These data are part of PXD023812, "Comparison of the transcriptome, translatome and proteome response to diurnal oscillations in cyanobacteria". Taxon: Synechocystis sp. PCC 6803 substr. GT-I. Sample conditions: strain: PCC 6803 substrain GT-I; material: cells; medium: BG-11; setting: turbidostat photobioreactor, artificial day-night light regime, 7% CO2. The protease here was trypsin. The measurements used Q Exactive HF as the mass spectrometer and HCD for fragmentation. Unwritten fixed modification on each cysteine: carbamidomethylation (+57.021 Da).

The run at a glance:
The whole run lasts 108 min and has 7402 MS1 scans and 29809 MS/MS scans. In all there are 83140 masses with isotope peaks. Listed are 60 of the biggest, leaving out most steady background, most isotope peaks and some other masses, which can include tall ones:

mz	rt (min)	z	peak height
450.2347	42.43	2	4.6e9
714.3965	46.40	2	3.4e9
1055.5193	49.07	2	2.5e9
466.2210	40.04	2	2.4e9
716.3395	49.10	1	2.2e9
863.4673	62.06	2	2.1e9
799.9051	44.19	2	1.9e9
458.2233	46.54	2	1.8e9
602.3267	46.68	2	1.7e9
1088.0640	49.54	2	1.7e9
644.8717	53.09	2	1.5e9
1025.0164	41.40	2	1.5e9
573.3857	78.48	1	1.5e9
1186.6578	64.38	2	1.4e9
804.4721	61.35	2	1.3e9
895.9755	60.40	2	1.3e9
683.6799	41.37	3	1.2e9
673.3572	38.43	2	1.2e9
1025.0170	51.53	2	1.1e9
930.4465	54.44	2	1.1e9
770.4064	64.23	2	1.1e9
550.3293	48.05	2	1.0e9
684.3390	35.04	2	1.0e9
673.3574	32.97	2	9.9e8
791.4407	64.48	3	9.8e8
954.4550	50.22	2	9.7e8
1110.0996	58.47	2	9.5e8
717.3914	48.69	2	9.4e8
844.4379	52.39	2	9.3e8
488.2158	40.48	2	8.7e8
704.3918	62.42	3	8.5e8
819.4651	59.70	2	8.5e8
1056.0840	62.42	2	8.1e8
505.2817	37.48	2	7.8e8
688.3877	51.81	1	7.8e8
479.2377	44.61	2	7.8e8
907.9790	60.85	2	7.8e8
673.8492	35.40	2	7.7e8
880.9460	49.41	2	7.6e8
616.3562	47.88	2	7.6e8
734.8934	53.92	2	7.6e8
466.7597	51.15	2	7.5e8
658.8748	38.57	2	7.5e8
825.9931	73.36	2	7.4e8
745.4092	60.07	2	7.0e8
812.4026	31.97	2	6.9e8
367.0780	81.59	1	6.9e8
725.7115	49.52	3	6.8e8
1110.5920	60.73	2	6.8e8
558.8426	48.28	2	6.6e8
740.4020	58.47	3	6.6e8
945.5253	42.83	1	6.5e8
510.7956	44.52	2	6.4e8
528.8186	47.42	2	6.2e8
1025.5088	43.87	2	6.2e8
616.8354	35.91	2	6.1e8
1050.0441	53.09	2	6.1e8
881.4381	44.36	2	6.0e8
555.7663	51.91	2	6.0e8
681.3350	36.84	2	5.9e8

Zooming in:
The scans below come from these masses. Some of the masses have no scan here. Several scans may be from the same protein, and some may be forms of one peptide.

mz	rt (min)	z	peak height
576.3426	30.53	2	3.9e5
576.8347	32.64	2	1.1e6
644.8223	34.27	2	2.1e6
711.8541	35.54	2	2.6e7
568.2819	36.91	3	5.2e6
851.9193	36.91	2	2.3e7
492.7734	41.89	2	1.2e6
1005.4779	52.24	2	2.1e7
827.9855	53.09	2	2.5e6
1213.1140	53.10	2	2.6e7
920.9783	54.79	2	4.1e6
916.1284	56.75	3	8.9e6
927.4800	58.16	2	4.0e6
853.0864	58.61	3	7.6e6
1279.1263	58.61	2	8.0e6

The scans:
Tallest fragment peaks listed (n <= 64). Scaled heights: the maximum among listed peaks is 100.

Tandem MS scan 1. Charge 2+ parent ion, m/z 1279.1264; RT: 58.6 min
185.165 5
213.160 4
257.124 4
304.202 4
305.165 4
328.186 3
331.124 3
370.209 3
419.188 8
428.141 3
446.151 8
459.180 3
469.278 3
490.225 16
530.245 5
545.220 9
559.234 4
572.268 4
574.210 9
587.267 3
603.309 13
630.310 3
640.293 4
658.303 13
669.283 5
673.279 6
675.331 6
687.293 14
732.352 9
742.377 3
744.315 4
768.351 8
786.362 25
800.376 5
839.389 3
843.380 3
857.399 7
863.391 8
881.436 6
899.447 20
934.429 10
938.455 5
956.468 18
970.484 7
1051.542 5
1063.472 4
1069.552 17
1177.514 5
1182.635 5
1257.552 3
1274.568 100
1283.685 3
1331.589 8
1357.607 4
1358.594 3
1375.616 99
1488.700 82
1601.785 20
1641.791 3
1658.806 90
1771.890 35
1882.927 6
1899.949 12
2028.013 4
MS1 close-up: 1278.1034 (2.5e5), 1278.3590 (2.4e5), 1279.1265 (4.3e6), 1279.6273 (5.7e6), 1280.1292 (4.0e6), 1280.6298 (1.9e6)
Match: VIDSDGAQLGIITPNEAMEIADER (prob. 99%)
Protein: Translation initiation factor IF-3 (infC, P72874)
Fragment assignments:
185.165 5 a2
213.160 4 b2
257.124 4 int(GAQ)
304.202 4 ?
305.165 4 ?
328.186 3 b3
331.124 3 int(SDGA)
370.209 3 int(GAQL)
419.188 8 y3
428.141 3 ?
446.151 8 ?
459.180 3 ?
469.278 3 ?
490.225 16 y4
530.245 5 b5
545.220 9 ?
559.234 4 ?
572.268 4 ?
574.210 9 ?
587.267 3 b6
603.309 13 y5
630.310 3 a7
640.293 4 b7-H2O
658.303 13 b7
669.283 5 ?
673.279 6 ?
675.331 6 ?
687.293 14 ?
732.352 9 y6
742.377 3 ?
744.315 4 ?
768.351 8 b8-H2O
786.362 25 b8
800.376 5 ?
839.389 3 ?
843.380 3 ?
857.399 7 ?
863.391 8 y7
881.436 6 b9-H2O
899.447 20 b9
934.429 10 y8
938.455 5 b10-H2O
956.468 18 b10
970.484 7 ?
1051.542 5 b11-H2O
1063.472 4 y9
1069.552 17 b11
1177.514 5 y10
1182.635 5 b12
1257.552 3 y11-NH3
1274.568 100 y11
1283.685 3 b13
1331.589 8 ?
1357.607 4 y12-H2O
1358.594 3 y12-NH3
1375.616 99 y12
1488.700 82 y13
1601.785 20 y14
1641.791 3 y15-NH3
1658.806 90 y15
1771.890 35 y16
1882.927 6 y17-NH3
1899.949 12 y17
2028.013 4 y19

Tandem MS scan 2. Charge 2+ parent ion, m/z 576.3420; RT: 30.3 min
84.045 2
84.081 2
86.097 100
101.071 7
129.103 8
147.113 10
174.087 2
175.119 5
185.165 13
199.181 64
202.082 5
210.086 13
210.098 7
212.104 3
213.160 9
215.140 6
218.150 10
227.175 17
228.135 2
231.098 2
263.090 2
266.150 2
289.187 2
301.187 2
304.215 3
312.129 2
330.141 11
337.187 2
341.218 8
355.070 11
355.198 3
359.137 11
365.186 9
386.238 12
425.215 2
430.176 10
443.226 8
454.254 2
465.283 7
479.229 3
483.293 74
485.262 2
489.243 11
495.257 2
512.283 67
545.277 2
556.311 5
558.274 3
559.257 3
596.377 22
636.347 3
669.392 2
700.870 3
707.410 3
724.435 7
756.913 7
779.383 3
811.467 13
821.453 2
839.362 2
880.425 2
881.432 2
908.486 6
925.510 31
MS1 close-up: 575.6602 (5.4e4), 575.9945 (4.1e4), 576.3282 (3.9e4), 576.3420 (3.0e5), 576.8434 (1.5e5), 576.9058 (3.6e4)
Match: LINSQLPPAAK (prob. 99%)
Protein: ATP-dependent Clp protease regulatory subunit (clpC, Q55662)
Fragment assignments:
84.045 2 imm. Q-NH3
84.081 2 imm. K-NH3
86.097 100 imm. L/I
101.071 7 imm. Q
129.103 8 y1-H2O
147.113 10 y1
174.087 2 int(NS-CO)
175.119 5 ?
185.165 13 ?
199.181 64 a2
202.082 5 int(NS)
210.086 13 ?
210.098 7 ?
212.104 3 ?
213.160 9 ?
215.140 6 ?
218.150 10 y2
227.175 17 b2
228.135 2 int(IN)
231.098 2 ?
263.090 2 ?
266.150 2 int(PPA)
289.187 2 y3
301.187 2 ?
304.215 3 ?
312.129 2 int(NSQ-H2O)
330.141 11 int(NSQ)
337.187 2 int(PPAA)
341.218 8 b3
355.070 11 ?
355.198 3 ?
359.137 11 ?
365.186 9 ?
386.238 12 y4
425.215 2 ?
430.176 10 ?
443.226 8 int(INSQ)
454.254 2 y9-H2O^2+
465.283 7 ?
479.229 3 ?
483.293 74 y5
485.262 2 ?
489.243 11 ?
495.257 2 ?
512.283 67 ?
545.277 2 ?
556.311 5 b5
558.274 3 ?
559.257 3 ?
596.377 22 y6
636.347 3 ?
669.392 2 b6
700.870 3 ?
707.410 3 y7-NH3
724.435 7 y7
756.913 7 ?
779.383 3 ?
811.467 13 y8
821.453 2 ?
839.362 2 ?
880.425 2 ?
881.432 2 ?
908.486 6 y9-NH3
925.510 31 y9

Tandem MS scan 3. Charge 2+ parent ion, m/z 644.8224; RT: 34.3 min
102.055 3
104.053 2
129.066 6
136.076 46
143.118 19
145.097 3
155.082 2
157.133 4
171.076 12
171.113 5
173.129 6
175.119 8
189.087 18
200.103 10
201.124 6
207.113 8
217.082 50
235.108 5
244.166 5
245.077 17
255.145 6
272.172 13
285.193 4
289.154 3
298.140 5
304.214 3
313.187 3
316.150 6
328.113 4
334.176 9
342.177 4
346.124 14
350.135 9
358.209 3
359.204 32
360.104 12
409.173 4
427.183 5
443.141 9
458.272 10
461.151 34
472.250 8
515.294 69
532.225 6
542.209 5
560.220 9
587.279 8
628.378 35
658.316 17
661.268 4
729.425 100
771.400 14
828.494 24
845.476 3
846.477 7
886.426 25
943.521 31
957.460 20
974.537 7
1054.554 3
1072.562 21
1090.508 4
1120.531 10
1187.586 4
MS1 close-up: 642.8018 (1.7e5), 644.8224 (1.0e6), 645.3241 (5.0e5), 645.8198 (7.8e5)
Match: TDEDVTLGVSPR (prob. 99%)
Protein: MoxR protein (moxR, Q55419)
Fragment assignments:
102.055 3 imm. E
104.053 2 ?
129.066 6 ?
136.076 46 ?
143.118 19 ?
145.097 3 ?
155.082 2 ?
157.133 4 ?
171.076 12 ?
171.113 5 ?
173.129 6 int(VT-CO)
175.119 8 y1
189.087 18 a2
200.103 10 ?
201.124 6 int(VT)
207.113 8 ?
217.082 50 b2
235.108 5 ?
244.166 5 ?
245.077 17 int(DE)
255.145 6 y2-NH3
272.172 13 y2
285.193 4 ?
289.154 3 ?
298.140 5 int(DVT-H2O)
304.214 3 ?
313.187 3 ?
316.150 6 int(DVT)
328.113 4 b3-H2O
334.176 9 ?
342.177 4 y3-NH3
346.124 14 b3
350.135 9 ?
358.209 3 ?
359.204 32 y3
360.104 12 int(DED)
409.173 4 ?
427.183 5 ?
443.141 9 b4-H2O
458.272 10 y4
461.151 34 b4
472.250 8 ?
515.294 69 y5
532.225 6 a5
542.209 5 b5-H2O
560.220 9 b5
587.279 8 ?
628.378 35 y6
658.316 17 ?
661.268 4 b6
729.425 100 y7
771.400 14 ?
828.494 24 y8
845.476 3 ?
846.477 7 ?
886.426 25 ?
943.521 31 y9
957.460 20 ?
974.537 7 ?
1054.554 3 y10-H2O
1072.562 21 y10
1090.508 4 ?
1120.531 10 ?
1187.586 4 y11
Another precursor seems to contribute: GIYADLADNNPK, charge 2, m/z 645.82; its peaks: 171.113 [b2], 244.166 [y2], 334.176 [b3], 358.209 [y3], 472.250 [y4], 587.279 [y5], 658.316 [y6], 771.400 [y7], 886.426 [y8], 957.460 [y9], 1120.531 [y10]

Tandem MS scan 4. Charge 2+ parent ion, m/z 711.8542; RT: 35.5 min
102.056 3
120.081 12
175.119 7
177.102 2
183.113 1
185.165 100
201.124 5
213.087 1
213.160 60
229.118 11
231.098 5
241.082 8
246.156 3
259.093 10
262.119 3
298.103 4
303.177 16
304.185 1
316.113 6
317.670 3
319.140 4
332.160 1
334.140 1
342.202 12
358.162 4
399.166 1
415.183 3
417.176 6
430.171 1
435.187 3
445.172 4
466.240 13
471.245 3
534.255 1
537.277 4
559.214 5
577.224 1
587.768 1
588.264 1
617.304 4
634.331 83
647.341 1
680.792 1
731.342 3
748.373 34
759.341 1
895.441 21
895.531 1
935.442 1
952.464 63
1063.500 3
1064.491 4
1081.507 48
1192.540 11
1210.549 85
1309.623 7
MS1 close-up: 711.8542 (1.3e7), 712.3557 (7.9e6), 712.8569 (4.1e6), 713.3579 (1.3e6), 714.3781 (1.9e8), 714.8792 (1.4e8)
Match: IVEEGFNPAYGAR (prob. 99%)
Protein: ATP-dependent Clp protease regulatory subunit (clpC, Q55662)
Fragment assignments:
102.056 3 imm. E
120.081 12 imm. F
175.119 7 y1
177.102 2 ?
183.113 1 ?
185.165 100 a2
201.124 5 int(VE-CO)
213.087 1 ?
213.160 60 b2
229.118 11 int(VE)
231.098 5 int(EE-CO)
241.082 8 int(EE-H2O)
246.156 3 y2
259.093 10 int(EE)
262.119 3 int(FN)
298.103 4 int(EEG-H2O)
303.177 16 y3
304.185 1 ?
316.113 6 int(EEG)
317.670 3 y6^2+
319.140 4 int(GFN)
332.160 1 int(PAY)
334.140 1 int(EGF)
342.202 12 b3
358.162 4 int(VEE)
399.166 1 ?
415.183 3 int(VEEG)
417.176 6 ?
430.171 1 ?
435.187 3 ?
445.172 4 ?
466.240 13 y4
471.245 3 b4
534.255 1 ?
537.277 4 y5
559.214 5 ?
577.224 1 ?
587.768 1 ?
588.264 1 ?
617.304 4 y6-NH3
634.331 83 y6
647.341 1 ?
680.792 1 ?
731.342 3 y7-NH3
748.373 34 y7
759.341 1 ?
895.441 21 y8
895.531 1 ?
935.442 1 y9-NH3
952.464 63 y9
1063.500 3 y10-H2O
1064.491 4 ?
1081.507 48 y10
1192.540 11 y11-H2O
1210.549 85 y11
1309.623 7 y12

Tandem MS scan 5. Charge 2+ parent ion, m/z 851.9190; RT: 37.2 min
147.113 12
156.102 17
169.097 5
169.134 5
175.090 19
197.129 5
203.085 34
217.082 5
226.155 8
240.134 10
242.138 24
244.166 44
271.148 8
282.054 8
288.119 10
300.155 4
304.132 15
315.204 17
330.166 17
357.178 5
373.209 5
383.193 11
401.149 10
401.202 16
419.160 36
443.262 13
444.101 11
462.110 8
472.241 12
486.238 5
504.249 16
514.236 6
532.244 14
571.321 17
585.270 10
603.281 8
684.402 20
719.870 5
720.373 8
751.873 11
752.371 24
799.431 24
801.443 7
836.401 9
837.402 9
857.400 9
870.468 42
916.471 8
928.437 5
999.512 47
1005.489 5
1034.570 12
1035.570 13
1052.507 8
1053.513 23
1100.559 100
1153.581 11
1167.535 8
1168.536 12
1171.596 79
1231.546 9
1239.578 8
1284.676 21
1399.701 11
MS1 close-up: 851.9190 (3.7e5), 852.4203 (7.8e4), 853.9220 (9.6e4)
Match: MATDLATEADIQQAPK (prob. 99%)
Protein: Translation initiation factor IF-3 (infC, P72874)
Fragment assignments:
147.113 12 y1
156.102 17 ?
169.097 5 int(AP)
169.134 5 ?
175.090 19 a2
197.129 5 ?
203.085 34 b2
217.082 5 int(TD)
226.155 8 y2-H2O
240.134 10 ?
242.138 24 ?
244.166 44 y2
271.148 8 ?
282.054 8 ?
288.119 10 int(ATD)
300.155 4 int(DLA)
304.132 15 b3
315.204 17 y3
330.166 17 int(TDL)
357.178 5 int(DIQ)
373.209 5 ?
383.193 11 ?
401.149 10 b4-H2O
401.202 16 int(ATDL)
419.160 36 b4
443.262 13 y4
444.101 11 ?
462.110 8 ?
472.241 12 ?
486.238 5 ?
504.249 16 a5
514.236 6 b5-H2O
532.244 14 b5
571.321 17 y5
585.270 10 b6-H2O
603.281 8 b6
684.402 20 y6
719.870 5 ?
720.373 8 ?
751.873 11 ?
752.371 24 ?
799.431 24 y7
801.443 7 ?
836.401 9 ?
837.402 9 ?
857.400 9 ?
870.468 42 y8
916.471 8 ?
928.437 5 ?
999.512 47 y9
1005.489 5 ?
1034.570 12 ?
1035.570 13 ?
1052.507 8 ?
1053.513 23 ?
1100.559 100 y10
1153.581 11 y11-H2O
1167.535 8 ?
1168.536 12 ?
1171.596 79 y11
1231.546 9 ?
1239.578 8 ?
1284.676 21 y12
1399.701 11 y13

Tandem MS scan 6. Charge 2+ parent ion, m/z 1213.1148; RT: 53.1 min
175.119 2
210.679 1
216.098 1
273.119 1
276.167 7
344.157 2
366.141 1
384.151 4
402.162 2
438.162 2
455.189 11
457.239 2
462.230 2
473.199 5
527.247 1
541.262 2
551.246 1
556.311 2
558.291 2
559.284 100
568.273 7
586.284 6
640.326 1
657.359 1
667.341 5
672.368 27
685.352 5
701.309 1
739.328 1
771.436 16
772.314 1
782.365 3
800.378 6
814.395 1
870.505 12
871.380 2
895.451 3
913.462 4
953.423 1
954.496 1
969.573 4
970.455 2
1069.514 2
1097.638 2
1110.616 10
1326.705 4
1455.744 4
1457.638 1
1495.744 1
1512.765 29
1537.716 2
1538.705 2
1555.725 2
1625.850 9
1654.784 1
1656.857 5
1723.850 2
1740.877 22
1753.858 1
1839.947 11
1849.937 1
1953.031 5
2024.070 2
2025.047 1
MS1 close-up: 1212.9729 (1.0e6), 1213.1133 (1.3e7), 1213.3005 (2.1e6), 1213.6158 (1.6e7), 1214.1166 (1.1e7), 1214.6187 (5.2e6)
Match: EGSQALVDIGEDNQVVVIPGETR (prob. 99%)
Protein: ATP-dependent Clp protease regulatory subunit (clpC, Q55662)
Fragment assignments:
175.119 2 y1
210.679 1 ?
216.098 1 int(SQ)
273.119 1 int(GSQ)
276.167 7 y2
344.157 2 int(GSQA)
366.141 1 ?
384.151 4 b4-H2O
402.162 2 b4
438.162 2 ?
455.189 11 b5-H2O
457.239 2 ?
462.230 2 y4
473.199 5 b5
527.247 1 ?
541.262 2 ?
551.246 1 ?
556.311 2 ?
558.291 2 a6
559.284 100 y5
568.273 7 b6-H2O
586.284 6 b6
640.326 1 ?
657.359 1 a7
667.341 5 b7-H2O
672.368 27 y6
685.352 5 b7
701.309 1 ?
739.328 1 ?
771.436 16 y7
772.314 1 ?
782.365 3 b8-H2O
800.378 6 b8
814.395 1 ?
870.505 12 y8
871.380 2 ?
895.451 3 b9-H2O
913.462 4 b9
953.423 1 ?
954.496 1 ?
969.573 4 y9
970.455 2 ?
1069.514 2 ?
1097.638 2 y10
1110.616 10 ?
1326.705 4 y12
1455.744 4 y13
1457.638 1 ?
1495.744 1 y14-NH3
1512.765 29 y14
1537.716 2 b15-H2O
1538.705 2 b15-NH3
1555.725 2 b15
1625.850 9 y15
1654.784 1 b16
1656.857 5 ?
1723.850 2 y16-NH3
1740.877 22 y16
1753.858 1 b17
1839.947 11 y17
1849.937 1 ?
1953.031 5 y18
2024.070 2 y19
2025.047 1 ?

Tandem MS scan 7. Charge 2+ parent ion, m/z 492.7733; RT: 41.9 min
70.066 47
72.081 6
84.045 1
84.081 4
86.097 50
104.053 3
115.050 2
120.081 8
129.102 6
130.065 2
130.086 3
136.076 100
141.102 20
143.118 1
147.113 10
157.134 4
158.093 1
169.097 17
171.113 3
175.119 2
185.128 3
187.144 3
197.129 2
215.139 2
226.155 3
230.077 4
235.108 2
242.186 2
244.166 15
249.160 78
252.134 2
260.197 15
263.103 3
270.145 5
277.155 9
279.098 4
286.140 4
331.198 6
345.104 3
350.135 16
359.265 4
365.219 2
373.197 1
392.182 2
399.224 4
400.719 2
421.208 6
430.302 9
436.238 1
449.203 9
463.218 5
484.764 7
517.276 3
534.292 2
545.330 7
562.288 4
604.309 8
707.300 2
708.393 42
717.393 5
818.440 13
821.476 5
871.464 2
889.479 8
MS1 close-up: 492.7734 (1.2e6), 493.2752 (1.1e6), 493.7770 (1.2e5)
Match: YIYDAVLK (prob. 99%)
Protein: site-specific DNA-methyltransferase (adenine-specific) (slr6050, Q6YRV4)
Fragment assignments:
70.066 47 ?
72.081 6 imm. V
84.045 1 ?
84.081 4 imm. K-NH3
86.097 50 imm. L/I
104.053 3 ?
115.050 2 ?
120.081 8 ?
129.102 6 y1-H2O
130.065 2 ?
130.086 3 y1-NH3
136.076 100 imm. Y
141.102 20 ?
143.118 1 int(AV-CO)
147.113 10 y1
157.134 4 ?
158.093 1 ?
169.097 17 ?
171.113 3 int(AV)
175.119 2 ?
185.128 3 ?
187.144 3 ?
197.129 2 ?
215.139 2 ?
226.155 3 ?
230.077 4 ?
235.108 2 ?
242.186 2 y2-H2O
244.166 15 ?
249.160 78 a2
252.134 2 ?
260.197 15 y2
263.103 3 ?
270.145 5 ?
277.155 9 b2
279.098 4 int(YD)
286.140 4 int(DAV)
331.198 6 ?
345.104 3 ?
350.135 16 int(YDA)
359.265 4 y3
365.219 2 ?
373.197 1 ?
392.182 2 int(IYD)
399.224 4 int(DAVL)
400.719 2 ?
421.208 6 ?
430.302 9 y4
436.238 1 ?
449.203 9 int(YDAV)
463.218 5 int(IYDA)
484.764 7 ?
517.276 3 ?
534.292 2 ?
545.330 7 y5
562.288 4 ?
604.309 8 ?
707.300 2 ?
708.393 42 y6
717.393 5 ?
818.440 13 ?
821.476 5 y7
871.464 2 ?
889.479 8 ?

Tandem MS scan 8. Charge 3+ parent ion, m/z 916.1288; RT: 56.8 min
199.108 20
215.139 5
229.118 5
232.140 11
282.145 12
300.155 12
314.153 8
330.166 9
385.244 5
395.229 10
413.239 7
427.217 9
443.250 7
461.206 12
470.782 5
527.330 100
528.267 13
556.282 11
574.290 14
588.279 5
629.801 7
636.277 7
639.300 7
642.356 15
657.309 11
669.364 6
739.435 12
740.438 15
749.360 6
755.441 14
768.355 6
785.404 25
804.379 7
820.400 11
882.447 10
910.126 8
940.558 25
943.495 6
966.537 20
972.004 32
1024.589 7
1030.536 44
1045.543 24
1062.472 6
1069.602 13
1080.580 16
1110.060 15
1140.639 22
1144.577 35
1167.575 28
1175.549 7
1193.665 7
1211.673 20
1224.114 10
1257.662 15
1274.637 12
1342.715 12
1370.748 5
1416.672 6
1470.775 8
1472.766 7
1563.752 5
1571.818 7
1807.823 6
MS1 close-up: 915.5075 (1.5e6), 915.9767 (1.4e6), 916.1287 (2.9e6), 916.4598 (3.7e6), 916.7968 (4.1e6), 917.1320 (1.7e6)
Match: TPTLDEFGSNLTQMAAEGKLDPVVGR (prob. 99%)
Protein: ATP-dependent Clp protease regulatory subunit (clpC, Q55662)
Fragment assignments:
199.108 20 b2
215.139 5 int(TL)
229.118 5 int(LD)
232.140 11 y2
282.145 12 b3-H2O
300.155 12 b3
314.153 8 ?
330.166 9 int(TLD)
385.244 5 a4
395.229 10 b4-H2O
413.239 7 b4
427.217 9 int(PTLD)
443.250 7 ?
461.206 12 ?
470.782 5 y9^2+
527.330 100 y5
528.267 13 b5
556.282 11 ?
574.290 14 ?
588.279 5 ?
629.801 7 ?
636.277 7 ?
639.300 7 b6-H2O
642.356 15 y6
657.309 11 b6
669.364 6 ?
739.435 12 ?
740.438 15 ?
749.360 6 ?
755.441 14 y7
768.355 6 ?
785.404 25 ?
804.379 7 b7
820.400 11 ?
882.447 10 y25^3+
910.126 8 p-H2O^3+
940.558 25 y9
943.495 6 y18^2+
966.537 20 ?
972.004 32 y19^2+
1024.589 7 ?
1030.536 44 ?
1045.543 24 y20^2+
1062.472 6 b10
1069.602 13 y10
1080.580 16 ?
1110.060 15 y21^2+
1140.639 22 y11
1144.577 35 ?
1167.575 28 y22^2+
1175.549 7 b11
1193.665 7 y12-H2O
1211.673 20 y12
1224.114 10 y23^2+
1257.662 15 ?
1274.637 12 y24^2+
1342.715 12 y13
1370.748 5 ?
1416.672 6 ?
1470.775 8 y14
1472.766 7 ?
1563.752 5 ?
1571.818 7 y15
1807.823 6 ?
Another precursor seems to contribute: MTVELINPIAIEQGM[Oxidation]R, charge 2, m/z 915.98; its peaks: 461.206 [b4], 574.290 [b5], 636.277 [y5], 749.360 [y6], 820.400 [y7], 1030.536 [y9], 1144.577 [y10], 1257.662 [y11], 1370.748 [y12]

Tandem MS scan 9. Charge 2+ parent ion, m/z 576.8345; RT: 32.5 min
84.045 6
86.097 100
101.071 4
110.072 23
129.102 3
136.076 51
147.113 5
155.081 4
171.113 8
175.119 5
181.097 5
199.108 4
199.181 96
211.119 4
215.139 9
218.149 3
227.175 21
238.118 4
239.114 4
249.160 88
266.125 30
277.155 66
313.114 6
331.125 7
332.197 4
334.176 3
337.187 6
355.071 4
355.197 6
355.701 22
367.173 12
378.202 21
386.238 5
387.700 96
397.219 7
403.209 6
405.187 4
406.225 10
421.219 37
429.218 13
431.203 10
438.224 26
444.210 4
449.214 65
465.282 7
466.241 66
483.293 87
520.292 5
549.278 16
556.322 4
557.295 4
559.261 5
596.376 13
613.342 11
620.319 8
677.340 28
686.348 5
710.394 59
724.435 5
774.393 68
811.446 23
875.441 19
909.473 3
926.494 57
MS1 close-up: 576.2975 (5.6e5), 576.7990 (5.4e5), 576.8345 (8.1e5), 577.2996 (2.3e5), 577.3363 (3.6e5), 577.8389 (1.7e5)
Against scan 2, the neutral mass is about 0.99 Da heavier. The peaks in common include that scan's b2, y1, y2, y4, y5, y6 and y7. Shifted by that mass: that scan's b5 to 557.295, y9 to 926.494.
Match: LIN[Deamidated]SQLPPAAK (prob. 95%)
Protein: ATP-dependent Clp protease regulatory subunit (clpC, Q55662)
Fragment assignments:
84.045 6 imm. Q-NH3
86.097 100 imm. L/I
101.071 4 imm. Q
110.072 23 ?
129.102 3 y1-H2O
136.076 51 ?
147.113 5 y1
155.081 4 ?
171.113 8 ?
175.119 5 ?
181.097 5 ?
199.108 4 ?
199.181 96 a2
211.119 4 ?
215.139 9 ?
218.149 3 y2
227.175 21 b2
238.118 4 ?
239.114 4 ?
249.160 88 ?
266.125 30 ?
277.155 66 ?
313.114 6 int(N[Deamidated]SQ-H2O)
331.125 7 int(N[Deamidated]SQ)
332.197 4 ?
334.176 3 ?
337.187 6 int(PPAA)
355.071 4 ?
355.197 6 ?
355.701 22 ?
367.173 12 ?
378.202 21 ?
386.238 5 y4
387.700 96 ?
397.219 7 ?
403.209 6 ?
405.187 4 ?
406.225 10 ?
421.219 37 ?
429.218 13 ?
431.203 10 ?
438.224 26 ?
444.210 4 int(IN[Deamidated]SQ)
449.214 65 ?
465.282 7 ?
466.241 66 ?
483.293 87 y5
520.292 5 y10^2+
549.278 16 ?
556.322 4 ?
557.295 4 b5
559.261 5 ?
596.376 13 y6
613.342 11 ?
620.319 8 ?
677.340 28 ?
686.348 5 ?
710.394 59 ?
724.435 5 y7
774.393 68 ?
811.446 23 ?
875.441 19 ?
909.473 3 y9-NH3
926.494 57 y9

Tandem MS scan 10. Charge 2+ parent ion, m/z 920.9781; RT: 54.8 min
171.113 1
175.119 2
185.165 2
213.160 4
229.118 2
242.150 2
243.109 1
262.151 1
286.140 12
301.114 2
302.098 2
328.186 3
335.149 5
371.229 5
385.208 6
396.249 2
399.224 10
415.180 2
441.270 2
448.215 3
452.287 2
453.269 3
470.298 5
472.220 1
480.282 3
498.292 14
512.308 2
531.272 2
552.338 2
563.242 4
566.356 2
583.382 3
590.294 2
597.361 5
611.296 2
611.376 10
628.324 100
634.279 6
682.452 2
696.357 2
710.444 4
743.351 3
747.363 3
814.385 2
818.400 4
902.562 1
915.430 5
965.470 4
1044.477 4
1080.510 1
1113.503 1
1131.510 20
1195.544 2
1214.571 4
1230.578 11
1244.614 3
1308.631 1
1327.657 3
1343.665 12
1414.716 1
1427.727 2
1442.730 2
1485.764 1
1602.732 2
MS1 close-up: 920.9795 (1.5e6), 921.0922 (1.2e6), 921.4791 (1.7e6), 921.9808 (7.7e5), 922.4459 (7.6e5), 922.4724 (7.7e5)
Match: GLDLVLVSETADPPVCR (prob. 99%)
Protein: Translation initiation factor IF-3 (infC, P72874)
Fragment assignments:
171.113 1 b2
175.119 2 y1
185.165 2 int(LV-CO)
213.160 4 int(LV)
229.118 2 int(LD)
242.150 2 ?
243.109 1 ?
262.151 1 ?
286.140 12 b3
301.114 2 ?
302.098 2 ?
328.186 3 int(DLV)
335.149 5 y2
371.229 5 a4
385.208 6 ?
396.249 2 ?
399.224 10 b4
415.180 2 ?
441.270 2 int(LDLV)
448.215 3 ?
452.287 2 ?
453.269 3 ?
470.298 5 a5
472.220 1 ?
480.282 3 b5-H2O
498.292 14 b5
512.308 2 ?
531.272 2 y4
552.338 2 ?
563.242 4 ?
566.356 2 ?
583.382 3 a6
590.294 2 ?
597.361 5 ?
611.296 2 y5-NH3
611.376 10 b6
628.324 100 y5
634.279 6 ?
682.452 2 a7
696.357 2 ?
710.444 4 b7
743.351 3 y6
747.363 3 ?
814.385 2 y7
818.400 4 ?
902.562 1 ?
915.430 5 y8
965.470 4 ?
1044.477 4 y9
1080.510 1 ?
1113.503 1 y10-H2O
1131.510 20 y10
1195.544 2 ?
1214.571 4 ?
1230.578 11 y11
1244.614 3 ?
1308.631 1 ?
1327.657 3 ?
1343.665 12 y12
1414.716 1 ?
1427.727 2 ?
1442.730 2 y13
1485.764 1 ?
1602.732 2 ?

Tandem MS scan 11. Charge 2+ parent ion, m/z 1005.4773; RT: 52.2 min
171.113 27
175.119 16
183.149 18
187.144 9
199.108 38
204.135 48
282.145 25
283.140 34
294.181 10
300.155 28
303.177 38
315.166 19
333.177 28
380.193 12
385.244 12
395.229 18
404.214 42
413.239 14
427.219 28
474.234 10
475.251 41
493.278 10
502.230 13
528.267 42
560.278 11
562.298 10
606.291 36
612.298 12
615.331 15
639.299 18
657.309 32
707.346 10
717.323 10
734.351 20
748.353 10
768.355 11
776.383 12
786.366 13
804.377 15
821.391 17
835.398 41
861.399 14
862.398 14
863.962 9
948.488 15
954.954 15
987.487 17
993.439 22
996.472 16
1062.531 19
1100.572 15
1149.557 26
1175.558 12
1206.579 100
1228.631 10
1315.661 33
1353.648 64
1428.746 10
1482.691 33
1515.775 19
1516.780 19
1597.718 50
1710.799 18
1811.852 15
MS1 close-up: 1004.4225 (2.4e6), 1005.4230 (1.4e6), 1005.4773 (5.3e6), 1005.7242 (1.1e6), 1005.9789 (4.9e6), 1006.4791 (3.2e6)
Against scan 8, this peptide measures about 736.42 Da lighter. The peaks in common include scan 8's b2, b3, b4, b5, b6, b7 and b11. Shifted by that mass: scan 8's y9 to 204.135 (y2 here), y10 to 333.177 (y3 here), y11 to 404.214 (y4 here), y12 to 475.251 (y5 here), y13 to 606.291 (y6 here).
Match: TPTLDEFGSNLTQMAAEGK (prob. 99%)
Protein: ATP-dependent Clp protease regulatory subunit (clpC, Q55662)
Fragment assignments:
171.113 27 a2
175.119 16 ?
183.149 18 ?
187.144 9 ?
199.108 38 b2
204.135 48 y2
282.145 25 b3-H2O
283.140 34 ?
294.181 10 ?
300.155 28 b3
303.177 38 ?
315.166 19 y3-H2O
333.177 28 y3
380.193 12 ?
385.244 12 a4
395.229 18 b4-H2O
404.214 42 y4
413.239 14 b4
427.219 28 int(PTLD)
474.234 10 ?
475.251 41 y5
493.278 10 ?
502.230 13 ?
528.267 42 b5
560.278 11 ?
562.298 10 ?
606.291 36 y6
612.298 12 ?
615.331 15 ?
639.299 18 b6-H2O
657.309 32 b6
707.346 10 ?
717.323 10 y7-NH3
734.351 20 y7
748.353 10 ?
768.355 11 ?
776.383 12 a7
786.366 13 b7-H2O
804.377 15 b7
821.391 17 ?
835.398 41 y8
861.399 14 b8
862.398 14 b8 13C
863.962 9 ?
948.488 15 y9
954.954 15 y18^2+
987.487 17 ?
993.439 22 ?
996.472 16 p-H2O^2+
1062.531 19 y10
1100.572 15 ?
1149.557 26 y11
1175.558 12 b11
1206.579 100 y12
1228.631 10 ?
1315.661 33 ?
1353.648 64 y13
1428.746 10 ?
1482.691 33 y14
1515.775 19 ?
1516.780 19 ?
1597.718 50 y15
1710.799 18 y16
1811.852 15 y17

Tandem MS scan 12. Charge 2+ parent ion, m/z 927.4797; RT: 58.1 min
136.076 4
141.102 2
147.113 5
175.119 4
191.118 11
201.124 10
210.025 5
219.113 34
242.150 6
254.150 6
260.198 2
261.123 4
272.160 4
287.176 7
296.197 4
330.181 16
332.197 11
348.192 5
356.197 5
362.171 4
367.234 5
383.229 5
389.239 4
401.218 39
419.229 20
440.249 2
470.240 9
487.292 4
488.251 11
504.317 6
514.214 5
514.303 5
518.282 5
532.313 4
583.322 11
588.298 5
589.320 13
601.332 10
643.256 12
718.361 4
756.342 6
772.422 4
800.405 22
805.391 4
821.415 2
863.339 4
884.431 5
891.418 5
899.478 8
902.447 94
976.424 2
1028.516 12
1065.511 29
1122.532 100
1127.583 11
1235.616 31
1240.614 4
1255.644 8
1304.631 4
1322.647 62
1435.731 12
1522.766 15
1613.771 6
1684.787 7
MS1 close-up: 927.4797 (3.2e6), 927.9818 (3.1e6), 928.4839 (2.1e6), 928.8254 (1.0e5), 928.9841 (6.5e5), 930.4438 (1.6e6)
Match: FALSLSLGYPSEAEELK (prob. 99%)
Protein: MoxR protein (moxR, Q55419)
Fragment assignments:
136.076 4 imm. Y
141.102 2 ?
147.113 5 y1
175.119 4 ?
191.118 11 a2
201.124 10 int(LS)
210.025 5 ?
219.113 34 b2
242.150 6 ?
254.150 6 int(ALS-H2O)
260.198 2 y2
261.123 4 int(YP)
272.160 4 int(ALS)
287.176 7 ?
296.197 4 ?
330.181 16 ?
332.197 11 b3
348.192 5 ?
356.197 5 ?
362.171 4 ?
367.234 5 ?
383.229 5 ?
389.239 4 y3
401.218 39 b4-H2O
419.229 20 b4
440.249 2 ?
470.240 9 ?
487.292 4 ?
488.251 11 ?
504.317 6 a5
514.214 5 int(PSEAE)
514.303 5 b5-H2O
518.282 5 y4
532.313 4 b5
583.322 11 ?
588.298 5 ?
589.320 13 y5
601.332 10 b6-H2O
643.256 12 int(PSEAEE)
718.361 4 y6
756.342 6 ?
772.422 4 ?
800.405 22 ?
805.391 4 y7
821.415 2 ?
863.339 4 ?
884.431 5 y8-H2O
891.418 5 ?
899.478 8 ?
902.447 94 y8
976.424 2 ?
1028.516 12 ?
1065.511 29 y9
1122.532 100 y10
1127.583 11 ?
1235.616 31 y11
1240.614 4 ?
1255.644 8 ?
1304.631 4 y12-H2O
1322.647 62 y12
1435.731 12 y13
1522.766 15 y14
1613.771 6 ?
1684.787 7 ?
Another precursor seems to contribute: IQDGWQVEVPDNWLR, charge 2, m/z 927.96; its peaks: 175.119 [y1], 242.150 [b2], 800.405 [y6], 899.478 [y7], 1028.516 [y8], 1127.583 [y9], 1255.644 [y10], 1613.771 [y13]

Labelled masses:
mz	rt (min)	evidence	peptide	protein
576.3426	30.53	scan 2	LINSQLPPAAK	clpC
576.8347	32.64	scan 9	LIN[Deamidated]SQLPPAAK	clpC
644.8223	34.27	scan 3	TDEDVTLGVSPR	moxR
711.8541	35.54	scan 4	IVEEGFNPAYGAR	clpC
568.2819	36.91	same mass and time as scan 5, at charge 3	MATDLATEADIQQAPK	infC
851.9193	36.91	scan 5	MATDLATEADIQQAPK	infC
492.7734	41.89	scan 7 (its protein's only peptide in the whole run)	YIYDAVLK	site-specific DNA-methyltransferase (adenine-specific) (Q6YRV4) (rests on one peptide)
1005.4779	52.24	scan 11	TPTLDEFGSNLTQMAAEGK	clpC
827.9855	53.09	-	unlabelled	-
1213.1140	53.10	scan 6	EGSQALVDIGEDNQVVVIPGETR	clpC
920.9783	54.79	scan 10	GLDLVLVSETADPPVCR	infC
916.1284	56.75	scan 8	TPTLDEFGSNLTQMAAEGKLDPVVGR	clpC
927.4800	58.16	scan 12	FALSLSLGYPSEAEELK	moxR
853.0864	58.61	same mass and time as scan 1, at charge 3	VIDSDGAQLGIITPNEAMEIADER	infC
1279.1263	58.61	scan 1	VIDSDGAQLGIITPNEAMEIADER	infC

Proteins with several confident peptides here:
- Scans 1, 5 and 10: 3 peptides of Translation initiation factor IF-3 (infC, P72874). These scans cover residues 25-65 and 147-162 of its 177 residues.
- Scans 2, 4, 6, 8, 9 and 11: 5 peptides of ATP-dependent Clp protease regulatory subunit (clpC, Q55662). These scans cover residues 160-185, 404-414, 754-766 and 791-813 of its 821 residues.
- Scans 3 and 12: 2 peptides of MoxR protein (moxR, Q55419). These scans cover residues 163-179 and 233-244 of its 303 residues.